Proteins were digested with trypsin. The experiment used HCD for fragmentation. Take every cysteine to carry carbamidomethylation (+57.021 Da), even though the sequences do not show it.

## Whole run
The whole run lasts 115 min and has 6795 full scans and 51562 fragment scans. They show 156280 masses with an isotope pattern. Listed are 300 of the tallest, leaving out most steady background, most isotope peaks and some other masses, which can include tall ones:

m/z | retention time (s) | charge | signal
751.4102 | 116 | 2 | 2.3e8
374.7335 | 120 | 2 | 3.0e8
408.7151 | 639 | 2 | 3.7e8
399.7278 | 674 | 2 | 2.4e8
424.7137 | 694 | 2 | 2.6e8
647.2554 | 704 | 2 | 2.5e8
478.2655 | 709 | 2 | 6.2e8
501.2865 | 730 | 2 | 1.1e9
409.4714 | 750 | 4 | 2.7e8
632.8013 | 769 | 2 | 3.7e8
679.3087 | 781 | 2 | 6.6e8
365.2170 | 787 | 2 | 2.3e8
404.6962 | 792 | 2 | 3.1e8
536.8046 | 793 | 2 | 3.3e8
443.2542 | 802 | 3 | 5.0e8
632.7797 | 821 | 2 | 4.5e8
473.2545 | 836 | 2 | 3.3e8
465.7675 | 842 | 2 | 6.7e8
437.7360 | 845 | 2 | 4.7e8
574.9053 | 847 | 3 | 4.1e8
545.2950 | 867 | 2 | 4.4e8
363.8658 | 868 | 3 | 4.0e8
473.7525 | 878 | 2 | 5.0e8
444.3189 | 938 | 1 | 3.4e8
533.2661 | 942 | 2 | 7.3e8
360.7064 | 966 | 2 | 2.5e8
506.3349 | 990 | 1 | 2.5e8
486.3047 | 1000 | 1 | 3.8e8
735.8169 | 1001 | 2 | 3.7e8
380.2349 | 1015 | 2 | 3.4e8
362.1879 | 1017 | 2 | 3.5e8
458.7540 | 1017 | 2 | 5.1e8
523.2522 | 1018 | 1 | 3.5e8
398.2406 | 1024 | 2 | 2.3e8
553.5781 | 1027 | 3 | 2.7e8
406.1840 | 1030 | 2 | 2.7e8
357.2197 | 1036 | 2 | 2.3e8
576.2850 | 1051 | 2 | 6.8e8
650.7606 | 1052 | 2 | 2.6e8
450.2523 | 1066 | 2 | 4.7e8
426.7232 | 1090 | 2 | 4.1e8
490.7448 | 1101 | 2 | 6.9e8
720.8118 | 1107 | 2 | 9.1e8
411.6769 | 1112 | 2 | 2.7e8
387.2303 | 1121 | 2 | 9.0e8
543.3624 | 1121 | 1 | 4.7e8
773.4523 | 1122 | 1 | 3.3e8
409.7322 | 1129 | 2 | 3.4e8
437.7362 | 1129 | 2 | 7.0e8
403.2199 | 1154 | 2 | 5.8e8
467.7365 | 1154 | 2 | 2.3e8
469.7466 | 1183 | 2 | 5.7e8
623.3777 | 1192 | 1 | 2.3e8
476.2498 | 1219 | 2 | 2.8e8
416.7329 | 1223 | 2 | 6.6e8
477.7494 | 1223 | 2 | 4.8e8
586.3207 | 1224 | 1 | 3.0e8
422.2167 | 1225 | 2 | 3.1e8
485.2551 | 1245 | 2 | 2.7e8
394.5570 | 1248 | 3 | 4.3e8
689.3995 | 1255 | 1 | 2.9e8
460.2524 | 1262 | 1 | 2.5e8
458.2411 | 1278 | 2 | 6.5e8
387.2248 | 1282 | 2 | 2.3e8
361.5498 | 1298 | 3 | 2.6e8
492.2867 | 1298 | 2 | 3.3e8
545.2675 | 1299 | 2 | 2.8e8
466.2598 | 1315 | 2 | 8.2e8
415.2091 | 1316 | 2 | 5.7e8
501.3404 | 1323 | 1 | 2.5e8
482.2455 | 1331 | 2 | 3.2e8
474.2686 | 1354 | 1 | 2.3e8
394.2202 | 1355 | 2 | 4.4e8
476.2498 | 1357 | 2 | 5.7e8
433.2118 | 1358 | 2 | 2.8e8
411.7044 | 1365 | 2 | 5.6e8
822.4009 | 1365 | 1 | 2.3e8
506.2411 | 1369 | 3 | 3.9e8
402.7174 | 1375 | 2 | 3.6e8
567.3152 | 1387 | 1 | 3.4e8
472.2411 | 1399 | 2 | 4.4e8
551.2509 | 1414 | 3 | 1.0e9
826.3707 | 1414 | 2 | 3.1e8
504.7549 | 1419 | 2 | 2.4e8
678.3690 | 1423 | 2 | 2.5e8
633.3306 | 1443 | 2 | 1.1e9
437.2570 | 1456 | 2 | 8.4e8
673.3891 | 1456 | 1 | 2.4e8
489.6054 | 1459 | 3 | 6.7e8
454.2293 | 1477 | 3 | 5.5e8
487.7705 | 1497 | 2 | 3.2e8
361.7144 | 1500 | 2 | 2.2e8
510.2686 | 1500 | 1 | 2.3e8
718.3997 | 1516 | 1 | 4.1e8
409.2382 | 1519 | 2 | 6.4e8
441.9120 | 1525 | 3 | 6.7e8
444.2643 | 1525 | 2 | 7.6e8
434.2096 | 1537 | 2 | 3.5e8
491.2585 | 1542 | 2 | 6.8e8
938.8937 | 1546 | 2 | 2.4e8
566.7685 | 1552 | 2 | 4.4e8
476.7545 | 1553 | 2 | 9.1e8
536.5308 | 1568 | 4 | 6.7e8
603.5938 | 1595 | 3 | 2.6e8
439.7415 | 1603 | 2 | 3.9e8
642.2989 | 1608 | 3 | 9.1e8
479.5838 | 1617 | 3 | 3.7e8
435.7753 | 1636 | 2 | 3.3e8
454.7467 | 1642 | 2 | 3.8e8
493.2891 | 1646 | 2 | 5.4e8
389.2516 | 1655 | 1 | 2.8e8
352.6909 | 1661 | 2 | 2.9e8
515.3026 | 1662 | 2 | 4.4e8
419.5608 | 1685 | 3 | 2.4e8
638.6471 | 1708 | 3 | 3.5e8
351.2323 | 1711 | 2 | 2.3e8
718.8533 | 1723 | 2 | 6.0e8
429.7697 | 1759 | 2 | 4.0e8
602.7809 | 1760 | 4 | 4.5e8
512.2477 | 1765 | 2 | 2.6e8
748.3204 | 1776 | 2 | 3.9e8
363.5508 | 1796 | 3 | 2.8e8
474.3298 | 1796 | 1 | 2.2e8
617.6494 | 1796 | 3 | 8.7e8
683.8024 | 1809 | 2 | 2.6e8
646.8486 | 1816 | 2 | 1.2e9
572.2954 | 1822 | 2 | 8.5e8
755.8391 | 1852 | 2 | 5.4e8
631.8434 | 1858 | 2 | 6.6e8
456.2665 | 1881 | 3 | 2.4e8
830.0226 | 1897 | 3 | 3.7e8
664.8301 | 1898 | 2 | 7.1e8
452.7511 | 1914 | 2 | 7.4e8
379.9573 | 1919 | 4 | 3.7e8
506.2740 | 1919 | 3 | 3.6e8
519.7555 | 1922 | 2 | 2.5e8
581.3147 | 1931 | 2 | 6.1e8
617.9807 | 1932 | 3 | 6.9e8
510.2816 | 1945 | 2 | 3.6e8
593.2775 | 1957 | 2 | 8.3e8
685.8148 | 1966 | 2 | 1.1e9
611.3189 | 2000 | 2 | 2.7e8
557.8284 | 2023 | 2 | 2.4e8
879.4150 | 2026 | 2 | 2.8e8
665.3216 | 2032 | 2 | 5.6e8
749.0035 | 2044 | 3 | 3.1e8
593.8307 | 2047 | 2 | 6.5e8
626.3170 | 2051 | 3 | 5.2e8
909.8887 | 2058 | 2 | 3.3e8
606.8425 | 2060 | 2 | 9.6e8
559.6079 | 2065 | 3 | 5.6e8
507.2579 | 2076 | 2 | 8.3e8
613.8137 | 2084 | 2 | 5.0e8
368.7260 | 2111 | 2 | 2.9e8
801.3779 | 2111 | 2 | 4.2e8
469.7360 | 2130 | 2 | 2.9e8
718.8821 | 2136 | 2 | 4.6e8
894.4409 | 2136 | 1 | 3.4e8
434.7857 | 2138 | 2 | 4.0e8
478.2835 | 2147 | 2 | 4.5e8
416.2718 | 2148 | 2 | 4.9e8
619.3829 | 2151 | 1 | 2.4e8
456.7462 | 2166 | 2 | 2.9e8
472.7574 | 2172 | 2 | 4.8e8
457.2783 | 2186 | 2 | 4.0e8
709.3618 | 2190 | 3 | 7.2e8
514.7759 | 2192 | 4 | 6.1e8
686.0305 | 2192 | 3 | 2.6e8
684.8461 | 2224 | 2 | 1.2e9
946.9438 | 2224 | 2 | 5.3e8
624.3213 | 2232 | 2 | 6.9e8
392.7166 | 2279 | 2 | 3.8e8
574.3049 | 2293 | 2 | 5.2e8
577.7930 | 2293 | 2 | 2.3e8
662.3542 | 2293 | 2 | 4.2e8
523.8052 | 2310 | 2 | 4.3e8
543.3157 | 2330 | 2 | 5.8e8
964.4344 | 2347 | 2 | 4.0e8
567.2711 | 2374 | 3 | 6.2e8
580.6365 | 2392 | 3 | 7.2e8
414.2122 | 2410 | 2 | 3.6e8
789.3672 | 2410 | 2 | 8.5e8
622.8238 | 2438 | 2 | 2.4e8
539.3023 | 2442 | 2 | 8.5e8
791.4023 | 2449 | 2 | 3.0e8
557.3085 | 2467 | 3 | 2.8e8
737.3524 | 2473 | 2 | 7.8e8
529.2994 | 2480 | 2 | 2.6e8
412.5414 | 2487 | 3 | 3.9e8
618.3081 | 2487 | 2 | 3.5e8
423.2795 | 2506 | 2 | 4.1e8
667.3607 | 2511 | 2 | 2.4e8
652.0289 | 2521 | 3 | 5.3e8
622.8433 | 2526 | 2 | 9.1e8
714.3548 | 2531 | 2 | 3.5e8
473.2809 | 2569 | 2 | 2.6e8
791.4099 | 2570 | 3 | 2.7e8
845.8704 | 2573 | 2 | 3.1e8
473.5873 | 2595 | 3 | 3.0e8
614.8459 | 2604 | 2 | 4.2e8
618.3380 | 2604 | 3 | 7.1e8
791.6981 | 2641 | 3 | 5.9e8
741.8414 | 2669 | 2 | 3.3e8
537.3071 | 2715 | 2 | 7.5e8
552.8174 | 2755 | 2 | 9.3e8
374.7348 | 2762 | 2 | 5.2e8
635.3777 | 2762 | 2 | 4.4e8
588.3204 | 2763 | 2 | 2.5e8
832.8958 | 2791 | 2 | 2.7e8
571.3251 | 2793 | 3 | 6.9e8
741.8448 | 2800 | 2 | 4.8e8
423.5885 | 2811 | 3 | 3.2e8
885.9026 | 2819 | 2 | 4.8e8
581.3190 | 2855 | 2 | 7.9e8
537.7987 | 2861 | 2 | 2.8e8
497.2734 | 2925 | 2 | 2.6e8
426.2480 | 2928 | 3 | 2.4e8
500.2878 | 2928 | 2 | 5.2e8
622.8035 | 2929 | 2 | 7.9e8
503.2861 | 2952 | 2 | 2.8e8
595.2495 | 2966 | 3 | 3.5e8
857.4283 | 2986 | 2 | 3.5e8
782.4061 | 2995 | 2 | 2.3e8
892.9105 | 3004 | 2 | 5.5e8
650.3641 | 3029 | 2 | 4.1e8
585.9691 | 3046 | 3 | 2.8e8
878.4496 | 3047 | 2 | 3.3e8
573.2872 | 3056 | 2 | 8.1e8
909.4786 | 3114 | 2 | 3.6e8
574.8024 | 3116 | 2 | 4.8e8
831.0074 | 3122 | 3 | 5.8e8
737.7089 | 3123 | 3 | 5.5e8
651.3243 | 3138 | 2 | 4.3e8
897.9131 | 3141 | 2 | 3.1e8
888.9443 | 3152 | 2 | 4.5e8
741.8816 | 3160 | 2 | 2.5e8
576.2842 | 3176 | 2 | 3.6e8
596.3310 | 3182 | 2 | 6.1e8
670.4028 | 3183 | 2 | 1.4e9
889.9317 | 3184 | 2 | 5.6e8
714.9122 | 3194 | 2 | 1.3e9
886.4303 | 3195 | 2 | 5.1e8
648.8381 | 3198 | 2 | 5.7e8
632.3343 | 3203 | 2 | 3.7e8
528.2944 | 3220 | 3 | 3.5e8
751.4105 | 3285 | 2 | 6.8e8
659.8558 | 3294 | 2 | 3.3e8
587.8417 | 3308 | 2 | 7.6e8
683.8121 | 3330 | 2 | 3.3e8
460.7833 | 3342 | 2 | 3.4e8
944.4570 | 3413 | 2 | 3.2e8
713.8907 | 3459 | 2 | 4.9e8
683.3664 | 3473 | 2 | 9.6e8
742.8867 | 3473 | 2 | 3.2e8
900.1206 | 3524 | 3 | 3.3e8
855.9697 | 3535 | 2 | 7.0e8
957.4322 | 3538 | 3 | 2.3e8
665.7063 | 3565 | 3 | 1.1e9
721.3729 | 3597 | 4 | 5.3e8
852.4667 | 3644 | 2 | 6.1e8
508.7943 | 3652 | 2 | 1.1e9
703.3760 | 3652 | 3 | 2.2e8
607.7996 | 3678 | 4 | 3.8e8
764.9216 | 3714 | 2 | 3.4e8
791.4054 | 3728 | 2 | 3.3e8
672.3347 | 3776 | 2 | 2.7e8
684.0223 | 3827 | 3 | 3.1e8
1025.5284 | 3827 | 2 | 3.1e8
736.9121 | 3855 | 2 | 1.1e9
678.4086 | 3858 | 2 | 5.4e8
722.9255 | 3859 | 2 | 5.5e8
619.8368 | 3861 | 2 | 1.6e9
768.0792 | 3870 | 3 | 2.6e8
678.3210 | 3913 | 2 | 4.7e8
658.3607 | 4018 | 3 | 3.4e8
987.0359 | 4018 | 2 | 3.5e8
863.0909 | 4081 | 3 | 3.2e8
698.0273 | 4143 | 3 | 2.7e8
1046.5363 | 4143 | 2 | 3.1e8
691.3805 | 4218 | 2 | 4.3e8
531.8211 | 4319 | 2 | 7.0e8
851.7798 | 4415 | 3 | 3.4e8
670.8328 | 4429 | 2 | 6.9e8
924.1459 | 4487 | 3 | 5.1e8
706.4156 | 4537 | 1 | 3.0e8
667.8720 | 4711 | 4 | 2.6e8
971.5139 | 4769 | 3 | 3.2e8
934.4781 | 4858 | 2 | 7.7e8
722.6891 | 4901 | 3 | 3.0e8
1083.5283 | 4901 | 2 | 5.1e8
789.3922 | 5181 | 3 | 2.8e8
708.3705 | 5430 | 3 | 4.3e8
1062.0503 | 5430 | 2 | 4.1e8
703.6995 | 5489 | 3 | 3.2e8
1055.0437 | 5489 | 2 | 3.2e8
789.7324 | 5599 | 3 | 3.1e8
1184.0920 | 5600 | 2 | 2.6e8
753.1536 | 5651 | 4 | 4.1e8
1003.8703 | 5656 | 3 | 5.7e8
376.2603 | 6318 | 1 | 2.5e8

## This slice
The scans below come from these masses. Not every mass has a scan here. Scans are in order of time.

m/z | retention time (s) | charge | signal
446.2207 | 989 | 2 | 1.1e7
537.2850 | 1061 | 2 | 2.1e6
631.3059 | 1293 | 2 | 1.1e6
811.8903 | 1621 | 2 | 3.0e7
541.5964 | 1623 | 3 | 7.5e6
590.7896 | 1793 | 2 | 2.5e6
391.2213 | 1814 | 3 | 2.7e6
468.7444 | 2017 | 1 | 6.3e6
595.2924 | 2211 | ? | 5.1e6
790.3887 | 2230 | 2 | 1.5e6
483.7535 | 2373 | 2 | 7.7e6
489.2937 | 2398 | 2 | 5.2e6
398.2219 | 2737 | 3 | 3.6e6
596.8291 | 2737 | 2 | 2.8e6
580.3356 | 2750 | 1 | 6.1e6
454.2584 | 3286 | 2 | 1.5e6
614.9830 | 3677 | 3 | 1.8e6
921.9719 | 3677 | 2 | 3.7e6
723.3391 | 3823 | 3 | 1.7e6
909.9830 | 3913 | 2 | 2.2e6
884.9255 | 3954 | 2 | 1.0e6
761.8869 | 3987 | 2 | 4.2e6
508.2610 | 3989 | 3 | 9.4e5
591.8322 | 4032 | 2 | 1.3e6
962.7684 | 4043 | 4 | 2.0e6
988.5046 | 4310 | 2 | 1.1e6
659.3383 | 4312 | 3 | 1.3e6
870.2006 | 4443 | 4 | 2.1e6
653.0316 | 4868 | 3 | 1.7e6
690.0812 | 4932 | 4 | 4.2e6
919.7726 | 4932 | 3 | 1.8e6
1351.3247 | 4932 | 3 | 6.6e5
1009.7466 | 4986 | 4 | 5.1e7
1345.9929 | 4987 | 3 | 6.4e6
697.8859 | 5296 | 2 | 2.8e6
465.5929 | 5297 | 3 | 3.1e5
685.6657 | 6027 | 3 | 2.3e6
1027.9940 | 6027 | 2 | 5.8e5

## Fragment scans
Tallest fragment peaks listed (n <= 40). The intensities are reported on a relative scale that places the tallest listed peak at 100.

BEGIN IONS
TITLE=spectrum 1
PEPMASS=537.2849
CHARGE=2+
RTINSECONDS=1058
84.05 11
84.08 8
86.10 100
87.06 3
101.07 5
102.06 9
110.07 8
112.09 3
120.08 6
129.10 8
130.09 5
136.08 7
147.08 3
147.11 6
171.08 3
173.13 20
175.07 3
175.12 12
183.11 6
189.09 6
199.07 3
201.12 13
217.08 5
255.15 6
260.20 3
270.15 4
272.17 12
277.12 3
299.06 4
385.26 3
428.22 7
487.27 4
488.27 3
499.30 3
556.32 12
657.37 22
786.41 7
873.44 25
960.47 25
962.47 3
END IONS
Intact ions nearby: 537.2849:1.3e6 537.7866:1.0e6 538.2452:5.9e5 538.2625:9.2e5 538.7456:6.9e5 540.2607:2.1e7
Proposed sequence: ISSETGNLPR
Probability correct: 99%
Other candidates: none
Matched peaks: 86.10 is imm L/I | 873.44 is y8 | 960.47 is y9 | 657.37 is y6 | 173.13 is a2 | 201.12 is b2 | 556.32 is y5 | 175.12 is y1 | 272.17 is y2 | 84.05 is imm E-H2O | 102.06 is imm E | 786.41 is y7 | 428.22 is y8-H2O 2+ | 183.11 is b2-H2O | 189.09 is int(SE-CO) | 255.15 is y2-NH3 | 217.08 is int(SE) | 270.15 is b3-H2O | 385.26 is y3 | 175.07 is int(SS) | 499.30 is y4 | 147.08 is int(SS-CO) | 199.07 is int(SE-H2O) | 87.06 is imm N | 112.09 is imm R-NH3

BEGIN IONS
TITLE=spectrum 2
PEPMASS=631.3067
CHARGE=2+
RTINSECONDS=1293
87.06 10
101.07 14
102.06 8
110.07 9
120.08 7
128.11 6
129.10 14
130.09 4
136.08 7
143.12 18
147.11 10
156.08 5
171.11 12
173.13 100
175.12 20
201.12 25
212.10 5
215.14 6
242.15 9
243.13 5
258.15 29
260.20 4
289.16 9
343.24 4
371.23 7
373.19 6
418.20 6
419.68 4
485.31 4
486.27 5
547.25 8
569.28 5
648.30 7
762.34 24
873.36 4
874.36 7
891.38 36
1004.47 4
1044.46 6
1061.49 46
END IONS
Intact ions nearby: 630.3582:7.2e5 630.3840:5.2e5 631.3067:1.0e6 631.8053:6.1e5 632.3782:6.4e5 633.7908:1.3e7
Proposed sequence: SIGLENTEENR
Probability correct: 99%
Other candidates: none
Matched peaks: 173.13 is a2 | 1061.49 is y9 | 891.38 is y7 | 258.15 is b3 | 201.12 is b2 | 762.34 is y6 | 175.12 is y1 | 143.12 is int(IG-CO) | 171.11 is int(IG) | 87.06 is imm N | 289.16 is y2 | 547.25 is y4 | 102.06 is imm E | 371.23 is b4 | 648.30 is y5 | 874.36 is y7-NH3 | 418.20 is y3 | 215.14 is int(LE-CO) | 1044.46 is y9-NH3 | 243.13 is int(LE) | 1004.47 is y8 | 343.24 is a4

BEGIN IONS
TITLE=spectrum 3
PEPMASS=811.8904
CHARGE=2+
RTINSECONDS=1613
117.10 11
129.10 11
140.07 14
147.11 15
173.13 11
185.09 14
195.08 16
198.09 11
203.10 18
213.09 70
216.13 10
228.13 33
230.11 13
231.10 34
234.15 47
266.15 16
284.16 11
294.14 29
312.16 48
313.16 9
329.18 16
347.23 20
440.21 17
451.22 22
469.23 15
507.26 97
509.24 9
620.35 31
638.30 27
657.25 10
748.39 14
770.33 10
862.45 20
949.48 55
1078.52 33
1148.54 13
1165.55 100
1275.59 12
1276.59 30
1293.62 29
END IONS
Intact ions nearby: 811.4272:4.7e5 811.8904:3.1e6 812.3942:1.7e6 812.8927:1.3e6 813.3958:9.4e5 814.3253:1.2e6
Proposed sequence: ETVQSESNQICLSK
Probability correct: 99%
Other candidates: none
Matched peaks: 1165.55 is y10 | 507.26 is y4 | 213.09 is b2-H2O | 949.48 is y8 | 312.16 is b3-H2O | 234.15 is y2 | 231.10 is b2 | 1078.52 is y9 | 228.13 is int(VQ) | 620.35 is y5 | 1276.59 is y11-NH3 | 1293.62 is y11 | 638.30 is y11-H2O 2+ | 347.23 is y3 | 862.45 is y7 | 203.10 is a2 | 440.21 is b4-H2O | 329.18 is int(TVQ) | 147.11 is y1 | 1275.59 is y11-H2O | 129.10 is y1-H2O | 216.13 is y2-H2O

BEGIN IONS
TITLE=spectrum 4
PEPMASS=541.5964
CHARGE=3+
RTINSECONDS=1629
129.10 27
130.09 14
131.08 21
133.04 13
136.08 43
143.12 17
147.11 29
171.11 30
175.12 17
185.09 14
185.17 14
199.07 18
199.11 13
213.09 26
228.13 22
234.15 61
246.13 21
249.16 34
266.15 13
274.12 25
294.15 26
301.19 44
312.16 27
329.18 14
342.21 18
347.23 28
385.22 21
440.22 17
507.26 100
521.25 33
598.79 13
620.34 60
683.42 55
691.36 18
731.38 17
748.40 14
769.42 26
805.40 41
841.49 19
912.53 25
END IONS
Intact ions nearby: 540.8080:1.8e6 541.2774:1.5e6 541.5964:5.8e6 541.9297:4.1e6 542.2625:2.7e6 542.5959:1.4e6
Same neutral mass as scan 3, in a different charge state and at about the same time. Recurring here: that scan's y1, y2, y3, y4 and y5.
Proposed sequence: ETVQSESNQICLSK
Probability correct: 90%
Other candidates: none
Matched peaks: 507.26 is y4 | 234.15 is y2 | 620.34 is y5 | 147.11 is y1 | 347.23 is y3 | 312.16 is b3-H2O | 129.10 is y1-H2O | 213.09 is b2-H2O | 440.22 is b4-H2O | 731.38 is y6-NH3 | 748.40 is y6 | 130.09 is y1-NH3 | 133.04 is imm C(cam)
Probably co-isolated: VAASAPQGILR (2+, m/z 541.82): 171.11 is b2 | 175.12 is y1 | 329.18 is b4 | 683.42 is y6 | 841.49 is y8 | 912.53 is y9

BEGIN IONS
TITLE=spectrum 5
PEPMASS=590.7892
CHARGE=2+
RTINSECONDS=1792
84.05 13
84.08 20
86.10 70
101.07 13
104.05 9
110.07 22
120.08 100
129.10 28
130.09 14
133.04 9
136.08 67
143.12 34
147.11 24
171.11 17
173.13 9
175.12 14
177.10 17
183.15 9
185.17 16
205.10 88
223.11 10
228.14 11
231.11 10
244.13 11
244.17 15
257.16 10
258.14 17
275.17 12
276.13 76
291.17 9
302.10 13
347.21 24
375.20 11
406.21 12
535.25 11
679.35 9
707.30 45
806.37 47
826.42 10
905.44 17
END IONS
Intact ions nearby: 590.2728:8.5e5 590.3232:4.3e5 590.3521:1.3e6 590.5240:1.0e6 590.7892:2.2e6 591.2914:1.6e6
Proposed sequence: FGAVVGDEMQK
Probability correct: 99%
Other candidates: none
Matched peaks: 120.08 is imm F | 205.10 is b2 | 276.13 is b3 | 806.37 is y7 | 707.30 is y6 | 143.12 is int(AV-CO) | 129.10 is y1-H2O | 347.21 is a4 | 147.11 is y1 | 84.08 is imm K-NH3 | 171.11 is int(AV) | 905.44 is y8 | 258.14 is y2-NH3 | 177.10 is a2 | 130.09 is y1-NH3 | 84.05 is imm E-H2O | 101.07 is imm Q | 302.10 is int(GDE) | 406.21 is y3 | 275.17 is y2 | 228.14 is int(GAV) | 375.20 is b4 | 535.25 is y4 | 257.16 is y2-H2O | 104.05 is imm M

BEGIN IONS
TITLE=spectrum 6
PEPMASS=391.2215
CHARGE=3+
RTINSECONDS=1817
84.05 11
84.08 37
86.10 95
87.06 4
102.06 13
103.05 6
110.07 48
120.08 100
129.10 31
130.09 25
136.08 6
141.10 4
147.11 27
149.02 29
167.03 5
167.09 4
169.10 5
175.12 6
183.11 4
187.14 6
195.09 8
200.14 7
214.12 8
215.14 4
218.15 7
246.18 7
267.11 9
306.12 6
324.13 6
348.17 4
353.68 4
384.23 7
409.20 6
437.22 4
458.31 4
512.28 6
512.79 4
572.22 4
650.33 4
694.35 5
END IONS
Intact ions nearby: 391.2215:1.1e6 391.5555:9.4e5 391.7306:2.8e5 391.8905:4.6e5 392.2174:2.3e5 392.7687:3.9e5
Proposed sequence: FGSLHEVALAK
Probability correct: 80%
Other candidates: FISGHLEAVAK [10%]
Different peptides fit this precursor.
Matched peaks, taking the likeliest candidate: 120.08 is imm F | 86.10 is imm L/I | 110.07 is imm H | 84.08 is imm K-NH3 | 129.10 is y1-H2O | 147.11 is y1 | 130.09 is y1-NH3 | 102.06 is imm E | 84.05 is imm E-H2O | 267.11 is int(HE) | 218.15 is y2 | 200.14 is y2-H2O | 384.23 is y7 2+ | 512.79 is y10 2+ | 437.22 is int(HEVA)

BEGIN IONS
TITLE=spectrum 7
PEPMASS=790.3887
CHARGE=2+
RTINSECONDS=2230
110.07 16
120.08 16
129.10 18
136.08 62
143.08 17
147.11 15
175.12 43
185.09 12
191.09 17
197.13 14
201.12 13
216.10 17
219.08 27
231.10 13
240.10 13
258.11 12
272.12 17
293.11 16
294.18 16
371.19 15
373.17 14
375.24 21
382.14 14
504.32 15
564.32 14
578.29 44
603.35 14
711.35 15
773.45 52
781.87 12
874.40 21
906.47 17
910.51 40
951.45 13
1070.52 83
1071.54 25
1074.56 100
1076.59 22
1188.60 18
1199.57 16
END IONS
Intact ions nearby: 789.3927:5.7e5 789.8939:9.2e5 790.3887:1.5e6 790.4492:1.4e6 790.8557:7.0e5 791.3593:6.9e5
Proposed sequence: YNDNYHGLIDTVR
Probability correct: 90%
Other candidates: none
Matched peaks: 136.08 is imm Y | 773.45 is y7 | 175.12 is y1 | 910.51 is y8 | 375.24 is y3 | 110.07 is imm H | 603.35 is y5 | 781.87 is prec-NH3 2+

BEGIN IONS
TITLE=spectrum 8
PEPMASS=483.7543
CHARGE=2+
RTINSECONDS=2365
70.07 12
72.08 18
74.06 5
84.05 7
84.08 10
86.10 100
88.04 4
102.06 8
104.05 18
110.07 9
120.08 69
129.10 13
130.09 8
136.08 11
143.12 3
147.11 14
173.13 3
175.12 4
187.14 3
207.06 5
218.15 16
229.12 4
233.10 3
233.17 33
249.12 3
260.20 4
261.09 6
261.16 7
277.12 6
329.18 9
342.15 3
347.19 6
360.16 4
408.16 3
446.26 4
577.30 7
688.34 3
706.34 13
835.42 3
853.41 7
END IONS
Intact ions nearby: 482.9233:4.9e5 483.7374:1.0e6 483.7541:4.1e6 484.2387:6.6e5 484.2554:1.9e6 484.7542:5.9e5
Proposed sequence: LFEMVEAK
Probability correct: 99%
Other candidates: none
Matched peaks: 86.10 is imm L/I | 120.08 is imm F | 233.17 is a2 | 72.08 is imm V | 104.05 is imm M | 218.15 is y2 | 147.11 is y1 | 706.34 is y6 | 129.10 is y1-H2O | 84.08 is imm K-NH3 | 329.18 is y3-H2O | 130.09 is y1-NH3 | 102.06 is imm E | 261.16 is b2 | 853.41 is y7 | 577.30 is y5 | 84.05 is imm E-H2O | 347.19 is y3 | 277.12 is int(FE) | 261.09 is int(EM) | 446.26 is y4 | 360.16 is int(EMV) | 229.12 is int(VE) | 342.15 is int(EMV-H2O) | 249.12 is int(FE-CO) | 688.34 is y6-H2O | 408.16 is int(FEM) | 233.10 is int(EM-CO)

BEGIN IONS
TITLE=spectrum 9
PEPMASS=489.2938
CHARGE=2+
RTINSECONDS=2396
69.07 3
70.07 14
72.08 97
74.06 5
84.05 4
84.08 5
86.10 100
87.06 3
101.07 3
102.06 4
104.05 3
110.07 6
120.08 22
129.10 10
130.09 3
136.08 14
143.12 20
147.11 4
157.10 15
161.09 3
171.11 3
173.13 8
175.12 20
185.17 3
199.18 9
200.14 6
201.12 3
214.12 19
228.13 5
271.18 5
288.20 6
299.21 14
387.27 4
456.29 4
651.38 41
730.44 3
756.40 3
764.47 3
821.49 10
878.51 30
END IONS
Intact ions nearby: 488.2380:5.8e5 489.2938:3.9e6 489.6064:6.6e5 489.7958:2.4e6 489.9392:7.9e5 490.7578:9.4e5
Proposed sequence: VGGIYTVLR
Probability correct: 99%
Other candidates: none
Matched peaks: 86.10 is imm L/I | 72.08 is imm V | 651.38 is y5 | 878.51 is y8 | 175.12 is y1 | 143.12 is int(GI-CO) | 214.12 is b3 | 157.10 is b2 | 136.08 is imm Y | 129.10 is a2 | 821.49 is y7 | 173.13 is int(TV-CO) | 288.20 is y2 | 228.13 is int(GGI) | 271.18 is y2-NH3 | 74.06 is imm T | 387.27 is y3 | 171.11 is int(GI) | 201.12 is int(TV) | 764.47 is y6

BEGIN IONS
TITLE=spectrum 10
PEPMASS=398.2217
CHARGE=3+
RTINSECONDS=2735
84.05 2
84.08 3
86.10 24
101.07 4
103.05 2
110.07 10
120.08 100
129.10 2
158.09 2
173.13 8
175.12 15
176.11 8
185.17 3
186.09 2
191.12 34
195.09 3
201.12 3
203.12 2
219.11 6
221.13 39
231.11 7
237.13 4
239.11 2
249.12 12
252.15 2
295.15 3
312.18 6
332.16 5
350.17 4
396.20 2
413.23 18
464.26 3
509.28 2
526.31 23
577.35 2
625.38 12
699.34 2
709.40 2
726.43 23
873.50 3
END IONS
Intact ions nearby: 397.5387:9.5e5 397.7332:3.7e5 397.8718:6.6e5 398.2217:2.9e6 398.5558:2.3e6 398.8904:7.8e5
Proposed sequence: AFTFTVLTHR
Probability correct: 99%
Other candidates: none
Matched peaks: 120.08 is imm F | 221.13 is int(FT-CO) | 191.12 is a2 | 86.10 is imm L/I | 726.43 is y6 | 526.31 is y4 | 413.23 is y3 | 175.12 is y1 | 249.12 is int(FT) | 625.38 is y5 | 110.07 is imm H | 173.13 is int(TV-CO) | 231.11 is int(FT-H2O) | 312.18 is y2 | 219.11 is b2 | 332.16 is int(TFT-H2O) | 350.17 is int(TFT) | 295.15 is y2-NH3 | 201.12 is int(TV) | 873.50 is y7 | 239.11 is int(TH) | 396.20 is y3-NH3 | 709.40 is y6-NH3 | 509.28 is y4-NH3 | 158.09 is y1-NH3

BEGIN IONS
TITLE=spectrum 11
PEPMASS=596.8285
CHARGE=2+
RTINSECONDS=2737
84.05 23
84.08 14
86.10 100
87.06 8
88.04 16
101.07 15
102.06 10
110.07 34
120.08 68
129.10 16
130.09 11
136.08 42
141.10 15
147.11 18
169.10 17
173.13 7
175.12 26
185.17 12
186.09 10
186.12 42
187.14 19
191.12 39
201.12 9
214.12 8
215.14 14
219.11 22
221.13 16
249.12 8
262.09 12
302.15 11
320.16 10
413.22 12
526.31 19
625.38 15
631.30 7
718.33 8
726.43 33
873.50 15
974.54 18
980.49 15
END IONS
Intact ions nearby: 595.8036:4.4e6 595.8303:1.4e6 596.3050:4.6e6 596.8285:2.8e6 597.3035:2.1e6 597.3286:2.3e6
Same neutral mass as scan 10, at another charge and at about the same time. The peaks in common include that scan's b2, y1, y3, y4, y5, y6 and y7.
Proposed sequence: AFTFTVLTHR
Probability correct: 99%
Other candidates: none
Matched peaks: 86.10 is imm L/I | 120.08 is imm F | 191.12 is a2 | 110.07 is imm H | 726.43 is y6 | 175.12 is y1 | 219.11 is b2 | 187.14 is int(LT-CO) | 526.31 is y4 | 974.54 is y8 | 221.13 is int(FT-CO) | 873.50 is y7 | 625.38 is y5 | 215.14 is int(LT) | 413.22 is y3 | 302.15 is b3-H2O | 320.16 is b3 | 201.12 is int(TV) | 249.12 is int(FT) | 173.13 is int(TV-CO)

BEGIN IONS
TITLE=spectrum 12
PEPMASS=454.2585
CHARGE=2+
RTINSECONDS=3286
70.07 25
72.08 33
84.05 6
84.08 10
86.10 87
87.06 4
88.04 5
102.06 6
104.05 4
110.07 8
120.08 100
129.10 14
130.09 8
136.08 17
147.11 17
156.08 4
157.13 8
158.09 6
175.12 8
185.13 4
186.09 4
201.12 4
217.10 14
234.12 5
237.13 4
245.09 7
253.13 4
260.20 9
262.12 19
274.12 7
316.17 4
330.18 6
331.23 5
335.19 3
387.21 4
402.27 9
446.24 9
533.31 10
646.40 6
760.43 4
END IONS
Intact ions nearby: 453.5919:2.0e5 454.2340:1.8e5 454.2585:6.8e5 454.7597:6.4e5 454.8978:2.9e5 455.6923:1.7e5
Proposed sequence: FNIMAALK
Probability correct: 99%
Other candidates: none
Matched peaks: 120.08 is imm F | 86.10 is imm L/I | 262.12 is b2 | 147.11 is y1 | 129.10 is y1-H2O | 533.31 is y5 | 84.08 is imm K-NH3 | 402.27 is y4 | 260.20 is y2 | 157.13 is int(AL-CO) | 130.09 is y1-NH3 | 245.09 is b2-NH3 | 274.12 is int(MAA) | 646.40 is y6 | 234.12 is a2 | 331.23 is y3 | 387.21 is int(IMAA) | 760.43 is y7 | 316.17 is int(IMA) | 185.13 is int(AL) | 104.05 is imm M | 87.06 is imm N

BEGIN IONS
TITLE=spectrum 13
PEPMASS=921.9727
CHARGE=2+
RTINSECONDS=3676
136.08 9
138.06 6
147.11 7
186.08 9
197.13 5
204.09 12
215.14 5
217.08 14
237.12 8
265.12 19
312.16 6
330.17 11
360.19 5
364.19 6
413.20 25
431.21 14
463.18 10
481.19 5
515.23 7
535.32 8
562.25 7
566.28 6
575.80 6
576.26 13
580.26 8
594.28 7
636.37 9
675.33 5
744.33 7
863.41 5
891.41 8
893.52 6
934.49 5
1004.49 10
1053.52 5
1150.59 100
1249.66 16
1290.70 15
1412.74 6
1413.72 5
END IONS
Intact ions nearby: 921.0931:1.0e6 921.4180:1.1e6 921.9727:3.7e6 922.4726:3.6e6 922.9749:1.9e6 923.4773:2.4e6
Proposed sequence: TDITYVPCSGLTGAFIK
Probability correct: 99%
Other candidates: none
Matched peaks: 1150.59 is y11 | 413.20 is b4-H2O | 265.12 is int(TY) | 1249.66 is y12 | 431.21 is b4 | 217.08 is b2 | 576.26 is b5-H2O | 330.17 is b3 | 136.08 is imm Y | 636.37 is y6 | 535.32 is y5 | 237.12 is int(TY-CO) | 594.28 is b5 | 515.23 is int(PCSGL) | 147.11 is y1 | 575.80 is y11 2+ | 1412.74 is y13 | 364.19 is int(TYV) | 312.16 is b3-H2O | 566.28 is a5 | 893.52 is y9 | 215.14 is int(IT) | 197.13 is int(VP) | 360.19 is int(YVP) | 675.33 is b6-H2O

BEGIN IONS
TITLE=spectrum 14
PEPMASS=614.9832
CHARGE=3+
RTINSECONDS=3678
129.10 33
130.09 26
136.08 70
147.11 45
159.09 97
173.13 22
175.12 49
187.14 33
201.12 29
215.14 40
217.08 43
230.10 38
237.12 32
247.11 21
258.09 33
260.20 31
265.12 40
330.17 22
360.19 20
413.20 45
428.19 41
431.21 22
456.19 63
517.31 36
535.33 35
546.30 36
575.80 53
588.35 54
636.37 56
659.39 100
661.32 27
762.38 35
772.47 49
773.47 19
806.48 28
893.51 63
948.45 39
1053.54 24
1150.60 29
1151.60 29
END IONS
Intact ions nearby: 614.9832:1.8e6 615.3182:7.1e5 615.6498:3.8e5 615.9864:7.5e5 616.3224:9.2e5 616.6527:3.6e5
Same neutral mass as scan 13, at another charge and at about the same time. The peaks in common include scan 13's b3, b4, y1, y5, y6, y9, y11 and y11 2+.
Proposed sequence: TDITYVPCSGLTGAFIK
Probability correct: 99%
Other candidates: none
Matched peaks: 136.08 is imm Y | 893.51 is y9 | 636.37 is y6 | 575.80 is y11 2+ | 147.11 is y1 | 413.20 is b4-H2O | 217.08 is b2 | 535.33 is y5 | 129.10 is y1-H2O | 260.20 is y2 | 1151.60 is y11 M+1 | 1150.60 is y11 | 806.48 is y8 | 130.09 is y1-NH3 | 1053.54 is y10 | 330.17 is b3 | 431.21 is b4 | 360.19 is int(YVP)

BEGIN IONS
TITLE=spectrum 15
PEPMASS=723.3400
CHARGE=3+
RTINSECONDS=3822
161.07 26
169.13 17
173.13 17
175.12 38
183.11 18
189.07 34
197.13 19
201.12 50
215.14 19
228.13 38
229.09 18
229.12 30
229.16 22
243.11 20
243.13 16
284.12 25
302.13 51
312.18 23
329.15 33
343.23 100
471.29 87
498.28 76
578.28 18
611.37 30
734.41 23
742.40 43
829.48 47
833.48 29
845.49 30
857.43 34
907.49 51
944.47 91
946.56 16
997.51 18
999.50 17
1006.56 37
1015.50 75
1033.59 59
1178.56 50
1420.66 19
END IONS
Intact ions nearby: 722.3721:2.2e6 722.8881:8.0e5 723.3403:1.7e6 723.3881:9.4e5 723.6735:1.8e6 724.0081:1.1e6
Proposed sequence: GMLNNAFNQYASDMISVHR
Probability correct: 99%
Other candidates: none
Matched peaks: 944.47 is y8 | 498.28 is y4 | 1015.50 is y9 | 1178.56 is y10 | 742.40 is y6 | 175.12 is y1 | 189.07 is b2 | 857.43 is y7 | 611.37 is y5 | 161.07 is a2 | 312.18 is y2 | 1420.66 is y12

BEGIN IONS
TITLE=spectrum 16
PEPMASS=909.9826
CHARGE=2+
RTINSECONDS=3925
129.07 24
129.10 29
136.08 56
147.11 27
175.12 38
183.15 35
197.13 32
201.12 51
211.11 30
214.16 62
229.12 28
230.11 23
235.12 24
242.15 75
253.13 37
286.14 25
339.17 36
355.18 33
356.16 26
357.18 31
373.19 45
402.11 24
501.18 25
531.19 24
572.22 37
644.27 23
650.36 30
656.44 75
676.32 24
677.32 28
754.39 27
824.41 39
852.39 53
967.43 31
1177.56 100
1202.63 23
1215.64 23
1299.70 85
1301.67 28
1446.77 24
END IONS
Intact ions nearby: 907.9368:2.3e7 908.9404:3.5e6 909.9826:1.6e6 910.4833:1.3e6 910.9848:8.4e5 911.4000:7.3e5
Proposed sequence: QIMFPTGCDIPLTVVK
Probability correct: 90%
Other candidates: none
Matched peaks: 1299.70 is y12 | 242.15 is b2 | 656.44 is y6 | 214.16 is a2 | 373.19 is b3 | 355.18 is b3-H2O | 650.36 is y12 2+ | 129.10 is y1-H2O | 147.11 is y1 | 356.16 is b3-NH3 | 531.19 is int(PTGCD) | 1446.77 is y13 | 644.27 is int(PTGCDI)

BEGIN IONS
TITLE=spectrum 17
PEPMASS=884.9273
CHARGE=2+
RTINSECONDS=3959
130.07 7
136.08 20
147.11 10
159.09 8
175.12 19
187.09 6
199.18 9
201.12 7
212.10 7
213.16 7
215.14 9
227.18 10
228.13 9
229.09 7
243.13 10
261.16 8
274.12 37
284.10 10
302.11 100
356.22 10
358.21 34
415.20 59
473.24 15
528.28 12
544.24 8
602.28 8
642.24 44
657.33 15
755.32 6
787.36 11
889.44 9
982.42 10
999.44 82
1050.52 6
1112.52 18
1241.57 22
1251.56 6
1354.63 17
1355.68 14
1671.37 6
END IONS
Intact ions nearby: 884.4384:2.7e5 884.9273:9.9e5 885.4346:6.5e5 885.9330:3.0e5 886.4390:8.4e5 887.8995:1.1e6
Proposed sequence: DWLIEIPDNAEDPNK
Probability correct: 99%
Other candidates: none
Matched peaks: 302.11 is b2 | 999.44 is y9 | 415.20 is b3 | 642.24 is int(PDNAED) | 274.12 is a2 | 358.21 is y3 | 1241.57 is y11 | 1112.52 is y10 | 1354.63 is y12 | 473.24 is y4 | 657.33 is b5 | 528.28 is b4 | 787.36 is y7 | 243.13 is int(IE) | 227.18 is int(LI) | 356.22 is int(LIE) | 147.11 is y1 | 982.42 is y9-NH3 | 284.10 is b2-H2O | 199.18 is int(LI-CO) | 215.14 is int(IE-CO) | 159.09 is imm W | 261.16 is y2 | 602.28 is y5 | 212.10 is int(PN)

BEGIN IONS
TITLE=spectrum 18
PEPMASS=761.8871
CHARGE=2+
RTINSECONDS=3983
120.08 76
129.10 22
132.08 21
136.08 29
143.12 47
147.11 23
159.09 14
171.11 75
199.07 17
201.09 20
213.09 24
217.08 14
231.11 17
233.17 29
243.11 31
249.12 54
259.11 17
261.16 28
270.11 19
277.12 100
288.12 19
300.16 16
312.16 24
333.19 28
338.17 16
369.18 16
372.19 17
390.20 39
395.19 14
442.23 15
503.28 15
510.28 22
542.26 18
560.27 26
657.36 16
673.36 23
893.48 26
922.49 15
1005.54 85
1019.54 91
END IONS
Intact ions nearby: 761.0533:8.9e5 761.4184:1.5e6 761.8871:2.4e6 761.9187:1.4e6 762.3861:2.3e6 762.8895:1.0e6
Proposed sequence: VAESMPDVTFIWK
Probability correct: 90%
Other candidates: none
Matched peaks: 1005.54 is y8 | 120.08 is imm F | 171.11 is b2 | 143.12 is a2 | 333.19 is y2 | 560.27 is int(PDVTF) | 312.16 is int(PDV) | 147.11 is y1 | 673.36 is int(PDVTFI) | 129.10 is y1-H2O | 288.12 is int(AES) | 270.11 is int(AES-H2O) | 369.18 is b4-H2O | 503.28 is y8 2+ | 159.09 is imm W

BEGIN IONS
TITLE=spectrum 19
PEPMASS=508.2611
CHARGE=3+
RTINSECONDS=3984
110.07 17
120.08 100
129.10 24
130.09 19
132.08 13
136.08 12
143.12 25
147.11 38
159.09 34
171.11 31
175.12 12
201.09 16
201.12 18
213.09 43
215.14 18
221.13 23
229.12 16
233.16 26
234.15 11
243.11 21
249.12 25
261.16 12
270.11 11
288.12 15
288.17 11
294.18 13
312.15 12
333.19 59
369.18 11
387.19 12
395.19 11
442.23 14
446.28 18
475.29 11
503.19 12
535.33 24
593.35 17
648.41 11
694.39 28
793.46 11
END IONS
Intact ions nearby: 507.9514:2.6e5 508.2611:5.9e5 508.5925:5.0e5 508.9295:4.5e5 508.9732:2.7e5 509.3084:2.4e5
Same neutral mass as scan 18, in a different charge state and at about the same time. Shared peaks include scan 18's b2, y1 and y2.
Proposed sequence: VAESMPDVTFIWK
Probability correct: 99%
Other candidates: none
Matched peaks: 120.08 is imm F | 333.19 is y2 | 213.09 is int(PD) | 147.11 is y1 | 159.09 is imm W | 171.11 is b2 | 694.39 is y5 | 233.16 is int(FI-CO) | 249.12 is int(TF) | 143.12 is a2 | 129.10 is y1-H2O | 221.13 is int(TF-CO) | 130.09 is y1-NH3 | 446.28 is y3 | 201.12 is int(VT) | 593.35 is y4 | 201.09 is int(AE) | 288.12 is int(AES) | 387.19 is b4 | 312.15 is int(PDV) | 261.16 is int(FI) | 270.11 is int(AES-H2O) | 793.46 is y6 | 369.18 is b4-H2O

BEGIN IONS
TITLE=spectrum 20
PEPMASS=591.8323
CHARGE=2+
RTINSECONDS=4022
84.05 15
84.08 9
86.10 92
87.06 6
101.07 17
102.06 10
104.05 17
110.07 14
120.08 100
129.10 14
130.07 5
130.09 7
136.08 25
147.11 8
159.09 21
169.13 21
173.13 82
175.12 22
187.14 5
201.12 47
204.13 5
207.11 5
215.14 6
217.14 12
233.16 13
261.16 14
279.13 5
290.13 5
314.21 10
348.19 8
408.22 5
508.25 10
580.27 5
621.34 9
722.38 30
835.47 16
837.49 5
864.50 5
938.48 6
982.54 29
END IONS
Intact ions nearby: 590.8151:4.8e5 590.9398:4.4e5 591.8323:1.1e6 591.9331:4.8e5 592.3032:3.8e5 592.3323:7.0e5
Proposed sequence: TVFLTLFGER
Probability correct: 99%
Other candidates: none
Matched peaks: 120.08 is imm F | 86.10 is imm L/I | 173.13 is a2 | 201.12 is b2 | 722.38 is y6 | 982.54 is y8 | 175.12 is y1 | 835.47 is y7 | 84.05 is imm E-H2O | 261.16 is int(FL) | 233.16 is int(FL-CO) | 102.06 is imm E | 508.25 is y4 | 621.34 is y5 | 348.19 is b3 | 215.14 is int(LT) | 187.14 is int(LT-CO)

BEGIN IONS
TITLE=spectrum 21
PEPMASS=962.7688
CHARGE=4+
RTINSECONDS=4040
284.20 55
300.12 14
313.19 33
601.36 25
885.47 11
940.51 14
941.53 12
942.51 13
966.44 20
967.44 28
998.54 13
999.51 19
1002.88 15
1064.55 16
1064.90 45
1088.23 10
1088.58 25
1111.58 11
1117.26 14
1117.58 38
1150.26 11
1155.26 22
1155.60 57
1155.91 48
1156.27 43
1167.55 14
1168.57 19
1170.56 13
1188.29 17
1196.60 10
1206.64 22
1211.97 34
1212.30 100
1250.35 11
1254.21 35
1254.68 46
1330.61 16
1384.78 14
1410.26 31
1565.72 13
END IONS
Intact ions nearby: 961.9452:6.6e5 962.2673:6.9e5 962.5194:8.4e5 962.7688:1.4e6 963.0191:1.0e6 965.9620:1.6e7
Proposed sequence: VIAVNSAGEGEPSKPSDLVLIEEQPGRPIFDINNLK at M+2
Probability correct: 85%
Other candidates: none
Matched peaks: 1212.30 is y34 3+ M+1 | 1155.60 is y32 3+ M+1 | 284.20 is b3 | 1211.97 is y34 3+ | 313.19 is int(PSK) | 1410.26 is y25 2+ | 601.36 is y5 | 1155.26 is y32 3+ | 1188.29 is y33 3+ | 1064.55 is y29 3+ | 1117.26 is y31 3+ | 300.12 is int(PSD) | 940.51 is y25 3+ | 998.54 is y17 2+ | 885.47 is y15 2+ | 1088.23 is y30 3+

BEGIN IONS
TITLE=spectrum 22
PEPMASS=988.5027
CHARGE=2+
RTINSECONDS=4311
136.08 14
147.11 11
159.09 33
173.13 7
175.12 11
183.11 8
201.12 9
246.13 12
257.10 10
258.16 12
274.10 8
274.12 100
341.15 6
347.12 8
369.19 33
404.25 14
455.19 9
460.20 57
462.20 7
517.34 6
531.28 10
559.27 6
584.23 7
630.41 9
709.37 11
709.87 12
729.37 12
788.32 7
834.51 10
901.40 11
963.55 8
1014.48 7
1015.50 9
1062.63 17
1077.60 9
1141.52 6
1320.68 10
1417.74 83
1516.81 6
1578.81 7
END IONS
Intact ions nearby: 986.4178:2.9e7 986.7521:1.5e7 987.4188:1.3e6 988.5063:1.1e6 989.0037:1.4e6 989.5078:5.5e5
Proposed sequence: LCWVPDQNEGFLIGSIK
Probability correct: 99%
Other candidates: none
Matched peaks: 274.12 is b2 | 1417.74 is y13 | 460.20 is b3 | 159.09 is imm W | 404.25 is y4 | 246.13 is a2 | 709.87 is y13 2+ M+1 | 147.11 is y1 | 709.37 is y13 2+ | 531.28 is a4 | 1320.68 is y12 | 834.51 is y8 | 630.41 is y6 | 201.12 is int(SI) | 455.19 is int(PDQN) | 1077.60 is y10 | 347.12 is int(CW) | 183.11 is int(SI-H2O) | 963.55 is y9 | 173.13 is int(SI-CO) | 584.23 is int(PDQNE) | 341.15 is int(PDQ) | 559.27 is b4 | 517.34 is y5 | 1516.81 is y14

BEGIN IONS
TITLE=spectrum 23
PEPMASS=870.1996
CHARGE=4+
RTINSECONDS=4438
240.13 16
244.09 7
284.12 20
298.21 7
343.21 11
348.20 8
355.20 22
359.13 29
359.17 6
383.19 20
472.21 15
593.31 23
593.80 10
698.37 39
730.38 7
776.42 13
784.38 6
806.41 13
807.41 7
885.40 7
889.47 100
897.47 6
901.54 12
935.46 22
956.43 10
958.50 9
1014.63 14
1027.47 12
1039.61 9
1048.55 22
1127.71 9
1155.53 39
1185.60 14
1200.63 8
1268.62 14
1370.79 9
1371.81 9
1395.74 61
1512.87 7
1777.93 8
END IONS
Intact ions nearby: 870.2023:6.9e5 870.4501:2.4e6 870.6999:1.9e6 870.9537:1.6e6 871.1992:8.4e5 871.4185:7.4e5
Proposed sequence: EKPNFLTQLESAENVPEGVPLHLESTFQPAR
Probability correct: 90%
Other candidates: none
Matched peaks: 889.47 is y16 2+ | 1395.74 is y12 | 698.37 is y12 2+ | 355.20 is b3 | 1048.55 is y9 | 935.46 is y8 | 383.19 is int(VPEG) | 284.12 is int(PEG) | 240.13 is b2-H2O | 1185.60 is y10 | 776.42 is y14 2+ | 806.41 is y7 | 343.21 is y3 | 958.50 is b8 | 1777.93 is y16 | 1200.63 is b10 | 348.20 is int(PLH) | 244.09 is int(EN) | 359.17 is int(PNF)
Probably co-isolated: DGWLIGAAATFDSSSNK (2+, m/z 870.42): 359.13 is b3 | 885.40 is y8 | 956.43 is y9 | 1027.47 is y10 | 1155.53 is y12 | 1268.62 is y13

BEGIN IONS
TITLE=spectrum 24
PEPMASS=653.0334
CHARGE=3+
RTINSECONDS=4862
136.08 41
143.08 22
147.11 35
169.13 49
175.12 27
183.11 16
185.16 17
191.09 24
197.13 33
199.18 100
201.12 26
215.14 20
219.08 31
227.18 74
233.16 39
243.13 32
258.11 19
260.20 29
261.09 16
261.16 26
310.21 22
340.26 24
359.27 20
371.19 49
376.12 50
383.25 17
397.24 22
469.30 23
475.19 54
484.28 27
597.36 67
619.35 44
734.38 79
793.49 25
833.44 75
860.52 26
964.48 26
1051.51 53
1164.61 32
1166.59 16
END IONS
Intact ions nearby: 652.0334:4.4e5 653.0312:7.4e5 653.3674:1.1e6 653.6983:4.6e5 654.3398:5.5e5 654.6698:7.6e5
Proposed sequence: LILEQPVLSMVDMEVIK
Probability correct: 99%
Other candidates: none
Matched peaks: 199.18 is a2 | 734.38 is y6 | 833.44 is y7 | 227.18 is b2 | 597.36 is b5 | 475.19 is int(VDME) | 1051.51 is y9 | 376.12 is int(DME) | 371.19 is int(LEQ) | 169.13 is int(PV-CO) | 619.35 is y5 | 147.11 is y1 | 197.13 is int(PV) | 243.13 is int(LE) | 1164.61 is y10 | 219.08 is int(SM) | 260.20 is y2 | 484.28 is int(ILEQ) | 201.12 is int(LS) | 964.48 is y8 | 793.49 is b7 | 191.09 is int(SM-CO) | 340.26 is b3 | 469.30 is b4 | 310.21 is int(PVL) | 397.24 is int(PVLS) | 359.27 is y3 | 215.14 is int(LE-CO) | 258.11 is int(EQ) | 183.11 is int(LS-H2O) | 261.09 is int(ME)

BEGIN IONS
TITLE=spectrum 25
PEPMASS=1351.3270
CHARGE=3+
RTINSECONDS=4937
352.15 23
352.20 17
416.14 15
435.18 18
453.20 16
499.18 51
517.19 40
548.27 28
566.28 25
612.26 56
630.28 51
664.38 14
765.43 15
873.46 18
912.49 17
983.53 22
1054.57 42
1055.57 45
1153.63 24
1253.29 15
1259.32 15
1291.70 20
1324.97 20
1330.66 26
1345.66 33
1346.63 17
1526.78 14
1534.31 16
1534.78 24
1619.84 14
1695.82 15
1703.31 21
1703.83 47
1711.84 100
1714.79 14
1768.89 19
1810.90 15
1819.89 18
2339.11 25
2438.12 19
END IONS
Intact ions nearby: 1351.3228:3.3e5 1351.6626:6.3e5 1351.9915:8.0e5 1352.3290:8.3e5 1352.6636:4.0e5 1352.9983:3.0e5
Proposed sequence: M[Oxidation]MHTIPEEPVLAHIVSQMENESNQHVAAFTYNVLR
Probability correct: 60%
Other candidates: MM[Oxidation]HTIPEEPVLAHIVSQMENESNQHVAAFTYNVLR [25%]
The fragments leave the site open.
Matched peaks, taking the likeliest candidate: 1711.84 is y30 2+ | 612.26 is b5-H2O | 630.28 is b5 | 499.18 is b4-H2O | 1055.57 is y9 M+1 | 1054.57 is y9 | 517.19 is b4 | 1345.66 is prec-NH3 3+ | 566.28 is b5-CH4SO | 1153.63 is y10 | 352.15 is b3-CH4SO | 983.53 is y8 | 912.49 is y7 | 352.20 is int(HTI) | 453.20 is b4-CH4SO | 765.43 is y6 | 664.38 is y5 | 1619.84 is y14

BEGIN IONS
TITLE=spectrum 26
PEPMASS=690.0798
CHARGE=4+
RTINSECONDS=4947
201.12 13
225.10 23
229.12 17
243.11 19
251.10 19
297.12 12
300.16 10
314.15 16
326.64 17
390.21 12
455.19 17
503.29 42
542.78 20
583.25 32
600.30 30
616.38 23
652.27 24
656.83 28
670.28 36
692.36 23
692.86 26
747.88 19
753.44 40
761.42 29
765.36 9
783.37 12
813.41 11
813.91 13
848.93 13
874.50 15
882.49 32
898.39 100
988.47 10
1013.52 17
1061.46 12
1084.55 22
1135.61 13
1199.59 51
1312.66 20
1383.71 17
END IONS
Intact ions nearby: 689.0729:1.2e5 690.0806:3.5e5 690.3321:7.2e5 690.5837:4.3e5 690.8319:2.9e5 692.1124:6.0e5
Proposed sequence: HSTEQSLDYANQAIDAMEHILQSR
Probability correct: 99%
Other candidates: none
Matched peaks: 898.39 is b8 | 1199.59 is y10 | 503.29 is y4 | 753.44 is y6 | 670.28 is b6 | 583.25 is b5 | 882.49 is y7 | 600.30 is y10 2+ | 656.83 is y11 2+ | 692.86 is y12 2+ M+1 | 652.27 is b6-H2O | 616.38 is y5 | 692.36 is y12 2+ | 225.10 is b2 | 1084.55 is y9 | 1312.66 is y11 | 542.78 is y9 2+ | 747.88 is y13-NH3 2+ | 243.11 is int(NQ) | 1013.52 is y8 | 1383.71 is y12 | 229.12 is int(LD) | 455.19 is b4 | 326.64 is b6-H2O 2+ | 314.15 is int(ANQ) | 848.93 is y15 2+ | 201.12 is int(SL) | 813.91 is y14 2+ M+1 | 390.21 is y3 | 1061.46 is b9 | 783.37 is b7 | 813.41 is y14 2+ | 300.16 is int(AID) | 765.36 is b7-H2O

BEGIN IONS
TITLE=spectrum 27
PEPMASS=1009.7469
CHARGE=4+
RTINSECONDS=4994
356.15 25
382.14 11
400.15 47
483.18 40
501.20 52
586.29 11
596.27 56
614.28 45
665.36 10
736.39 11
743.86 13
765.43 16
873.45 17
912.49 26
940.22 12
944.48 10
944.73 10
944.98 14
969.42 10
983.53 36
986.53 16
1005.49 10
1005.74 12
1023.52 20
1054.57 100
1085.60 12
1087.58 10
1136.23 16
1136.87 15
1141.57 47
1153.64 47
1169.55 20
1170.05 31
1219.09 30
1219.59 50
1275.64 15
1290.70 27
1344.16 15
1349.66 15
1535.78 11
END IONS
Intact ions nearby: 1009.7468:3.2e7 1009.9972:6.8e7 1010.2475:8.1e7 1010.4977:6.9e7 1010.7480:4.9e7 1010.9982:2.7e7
Proposed sequence: MMHTIPEEPVLAHIVSQMENESNQHVAAFTYNVLR
Probability correct: 90%
Other candidates: none
Matched peaks: 1054.57 is y9 | 596.27 is b5-H2O | 501.20 is b4 | 1219.59 is y21 2+ M+1 | 1153.64 is y10 | 1141.57 is y30 3+ | 400.15 is b3 | 614.28 is b5 | 483.18 is b4-H2O | 983.53 is y8 | 1170.05 is y20 2+ M+1 | 1219.09 is y21 2+ | 1290.70 is y11 | 912.49 is y7 | 356.15 is int(PEE) | 1169.55 is y20 2+ | 765.43 is y6 | 1344.16 is y23 2+ | 1349.66 is b12 | 743.86 is b13 2+ | 1005.74 is prec-NH3 4+ M+1 | 382.14 is b3-H2O | 586.29 is a5 | 969.42 is b8 | 1005.49 is prec-NH3 4+

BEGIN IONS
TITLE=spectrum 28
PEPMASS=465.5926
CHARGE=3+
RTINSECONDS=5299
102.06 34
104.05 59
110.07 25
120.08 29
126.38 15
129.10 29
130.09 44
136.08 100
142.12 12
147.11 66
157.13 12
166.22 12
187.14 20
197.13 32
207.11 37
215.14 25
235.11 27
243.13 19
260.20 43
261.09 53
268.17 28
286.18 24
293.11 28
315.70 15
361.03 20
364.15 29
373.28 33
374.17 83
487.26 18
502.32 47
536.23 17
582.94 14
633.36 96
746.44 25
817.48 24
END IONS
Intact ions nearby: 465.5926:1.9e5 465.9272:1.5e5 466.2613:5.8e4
Proposed sequence: ITAYEALMELIK
Probability correct: 99%
Other candidates: none
Matched peaks: 136.08 is imm Y | 633.36 is y5 | 374.17 is int(LME) | 147.11 is y1 | 104.05 is imm M | 261.09 is int(ME) | 502.32 is y4 | 130.09 is y1-NH3 | 260.20 is y2 | 207.11 is int(AY-CO) | 102.06 is imm E | 373.28 is y3 | 197.13 is b2-H2O | 364.15 is int(AYE) | 129.10 is y1-H2O | 293.11 is int(YE) | 268.17 is b3-H2O | 235.11 is int(AY) | 215.14 is b2 | 746.44 is y6 | 817.48 is y7 | 286.18 is b3 | 187.14 is y3 2+ | 243.13 is int(EL)

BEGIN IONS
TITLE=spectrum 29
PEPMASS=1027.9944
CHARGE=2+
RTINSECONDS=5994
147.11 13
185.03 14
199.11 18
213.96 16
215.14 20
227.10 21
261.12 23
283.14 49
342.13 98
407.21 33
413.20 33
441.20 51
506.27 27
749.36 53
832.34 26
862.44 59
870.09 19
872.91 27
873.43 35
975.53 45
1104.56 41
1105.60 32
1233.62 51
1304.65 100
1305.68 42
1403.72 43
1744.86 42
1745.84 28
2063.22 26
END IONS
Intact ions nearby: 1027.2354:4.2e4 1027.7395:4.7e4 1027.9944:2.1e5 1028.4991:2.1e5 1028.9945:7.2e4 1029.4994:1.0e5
Proposed sequence: FYPEDVAEEIIQDVTMR
Probability correct: 99%
Other candidates: none
Matched peaks: 1304.65 is y11 | 342.13 is int(PED) | 862.44 is y7 | 749.36 is y6 | 1233.62 is y10 | 441.20 is int(PEDV) | 283.14 is a2 | 975.53 is y8 | 1403.72 is y12 | 1744.86 is y15 | 1104.56 is y9 | 407.21 is y3 | 506.27 is y4 | 872.91 is y15 2+ | 261.12 is int(YP) | 227.10 is int(PE) | 199.11 is int(PE-CO)

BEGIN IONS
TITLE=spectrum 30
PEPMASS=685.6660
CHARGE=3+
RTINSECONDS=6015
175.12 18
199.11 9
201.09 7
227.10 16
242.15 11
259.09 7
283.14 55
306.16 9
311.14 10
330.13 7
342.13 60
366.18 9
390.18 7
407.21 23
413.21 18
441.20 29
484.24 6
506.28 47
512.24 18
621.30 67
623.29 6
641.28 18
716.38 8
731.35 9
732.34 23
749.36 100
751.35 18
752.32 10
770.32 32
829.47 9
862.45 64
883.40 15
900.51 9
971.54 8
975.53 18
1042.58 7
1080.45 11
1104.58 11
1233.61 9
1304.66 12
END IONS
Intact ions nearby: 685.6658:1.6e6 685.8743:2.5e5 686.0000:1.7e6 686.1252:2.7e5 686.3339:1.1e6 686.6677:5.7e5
The same neutral mass as scan 29, in a different charge state and at about the same time. Recurring here: scan 29's y3, y4, y6, y7, y8, y9, y10 and y11.
Proposed sequence: FYPEDVAEEIIQDVTMR
Probability correct: 99%
Other candidates: none
Matched peaks: 749.36 is y6 | 621.30 is y5 | 862.45 is y7 | 342.13 is int(PED) | 283.14 is a2 | 506.28 is y4 | 441.20 is int(PEDV) | 732.34 is y6-NH3 | 407.21 is y3 | 512.24 is int(PEDVA) | 975.53 is y8 | 641.28 is int(PEDVAE) | 175.12 is y1 | 227.10 is int(PE) | 1304.66 is y11 | 242.15 is int(IQ) | 1104.58 is y9 | 1080.45 is b9 | 311.14 is b2 | 731.35 is y6-H2O | 1233.61 is y10 | 306.16 is y2 | 366.18 is y6-H2O 2+ | 199.11 is int(PE-CO) | 201.09 is int(AE) | 330.13 is int(AEE) | 259.09 is int(EE) | 390.18 is b3-H2O

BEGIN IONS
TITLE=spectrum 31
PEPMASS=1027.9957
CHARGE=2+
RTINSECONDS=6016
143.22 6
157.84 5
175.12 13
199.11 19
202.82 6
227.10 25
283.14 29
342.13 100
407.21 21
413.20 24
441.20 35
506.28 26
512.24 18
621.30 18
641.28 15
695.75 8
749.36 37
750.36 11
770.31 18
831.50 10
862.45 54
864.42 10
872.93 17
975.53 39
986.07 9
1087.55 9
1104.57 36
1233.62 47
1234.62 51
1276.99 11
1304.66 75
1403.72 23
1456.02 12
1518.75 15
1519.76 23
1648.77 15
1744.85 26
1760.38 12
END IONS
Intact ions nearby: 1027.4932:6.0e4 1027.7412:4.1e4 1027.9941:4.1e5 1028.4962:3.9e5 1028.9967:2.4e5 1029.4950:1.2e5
Same neutral mass as scan 30, at another charge and at about the same time. Shared peaks include scan 30's y4, y5, y6, y7, y8, y9, y10 and y11.
Proposed sequence: FYPEDVAEEIIQDVTMR
Probability correct: 99%
Other candidates: none
Matched peaks: 342.13 is int(PED) | 1304.66 is y11 | 862.45 is y7 | 1234.62 is y10 M+1 | 1233.62 is y10 | 975.53 is y8 | 749.36 is y6 | 1104.57 is y9 | 441.20 is int(PEDV) | 283.14 is a2 | 1744.85 is y15 | 506.28 is y4 | 227.10 is int(PE) | 1403.72 is y12 | 1519.76 is y13 M+1 | 407.21 is y3 | 199.11 is int(PE-CO) | 512.24 is int(PEDVA) | 621.30 is y5 | 872.93 is y15 2+ | 1518.75 is y13 | 641.28 is int(PEDVAE) | 1648.77 is b14 | 175.12 is y1 | 864.42 is y15-NH3 2+ | 1087.55 is y9-NH3

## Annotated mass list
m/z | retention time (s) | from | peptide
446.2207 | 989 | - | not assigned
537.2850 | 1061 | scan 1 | ISSETGNLPR
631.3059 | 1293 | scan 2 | SIGLENTEENR
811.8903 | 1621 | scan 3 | ETVQSESNQICLSK
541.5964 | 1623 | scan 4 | ETVQSESNQICLSK
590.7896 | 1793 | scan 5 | FGAVVGDEMQK
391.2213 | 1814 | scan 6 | FGSLHEVALAK (uncertain)
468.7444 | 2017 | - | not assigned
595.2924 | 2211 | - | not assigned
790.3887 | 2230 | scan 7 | YNDNYHGLIDTVR
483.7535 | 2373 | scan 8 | LFEMVEAK
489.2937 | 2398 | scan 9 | VGGIYTVLR
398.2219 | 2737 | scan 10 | AFTFTVLTHR
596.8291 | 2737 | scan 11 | AFTFTVLTHR
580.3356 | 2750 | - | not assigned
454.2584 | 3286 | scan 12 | FNIMAALK
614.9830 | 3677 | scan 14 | TDITYVPCSGLTGAFIK
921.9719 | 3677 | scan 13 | TDITYVPCSGLTGAFIK
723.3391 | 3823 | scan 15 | GMLNNAFNQYASDMISVHR
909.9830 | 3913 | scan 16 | QIMFPTGCDIPLTVVK
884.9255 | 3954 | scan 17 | DWLIEIPDNAEDPNK
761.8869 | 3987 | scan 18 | VAESMPDVTFIWK
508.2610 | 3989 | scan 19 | VAESMPDVTFIWK
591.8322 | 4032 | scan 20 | TVFLTLFGER
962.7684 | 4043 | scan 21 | VIAVNSAGEGEPSKPSDLVLIEEQPGRPIFDINNLK at M+2
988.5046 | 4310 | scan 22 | LCWVPDQNEGFLIGSIK
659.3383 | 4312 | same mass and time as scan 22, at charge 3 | LCWVPDQNEGFLIGSIK
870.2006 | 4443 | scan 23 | EKPNFLTQLESAENVPEGVPLHLESTFQPAR
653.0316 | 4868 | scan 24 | LILEQPVLSMVDMEVIK
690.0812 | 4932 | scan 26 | HSTEQSLDYANQAIDAMEHILQSR
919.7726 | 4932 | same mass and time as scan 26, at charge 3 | HSTEQSLDYANQAIDAMEHILQSR
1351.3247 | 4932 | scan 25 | M[Oxidation]MHTIPEEPVLAHIVSQMENESNQHVAAFTYNVLR (site uncertain)
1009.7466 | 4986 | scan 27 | MMHTIPEEPVLAHIVSQMENESNQHVAAFTYNVLR
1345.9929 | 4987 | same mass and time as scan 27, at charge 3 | MMHTIPEEPVLAHIVSQMENESNQHVAAFTYNVLR
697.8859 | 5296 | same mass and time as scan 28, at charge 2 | ITAYEALMELIK
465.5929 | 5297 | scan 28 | ITAYEALMELIK
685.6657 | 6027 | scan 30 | FYPEDVAEEIIQDVTMR
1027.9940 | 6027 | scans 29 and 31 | FYPEDVAEEIIQDVTMR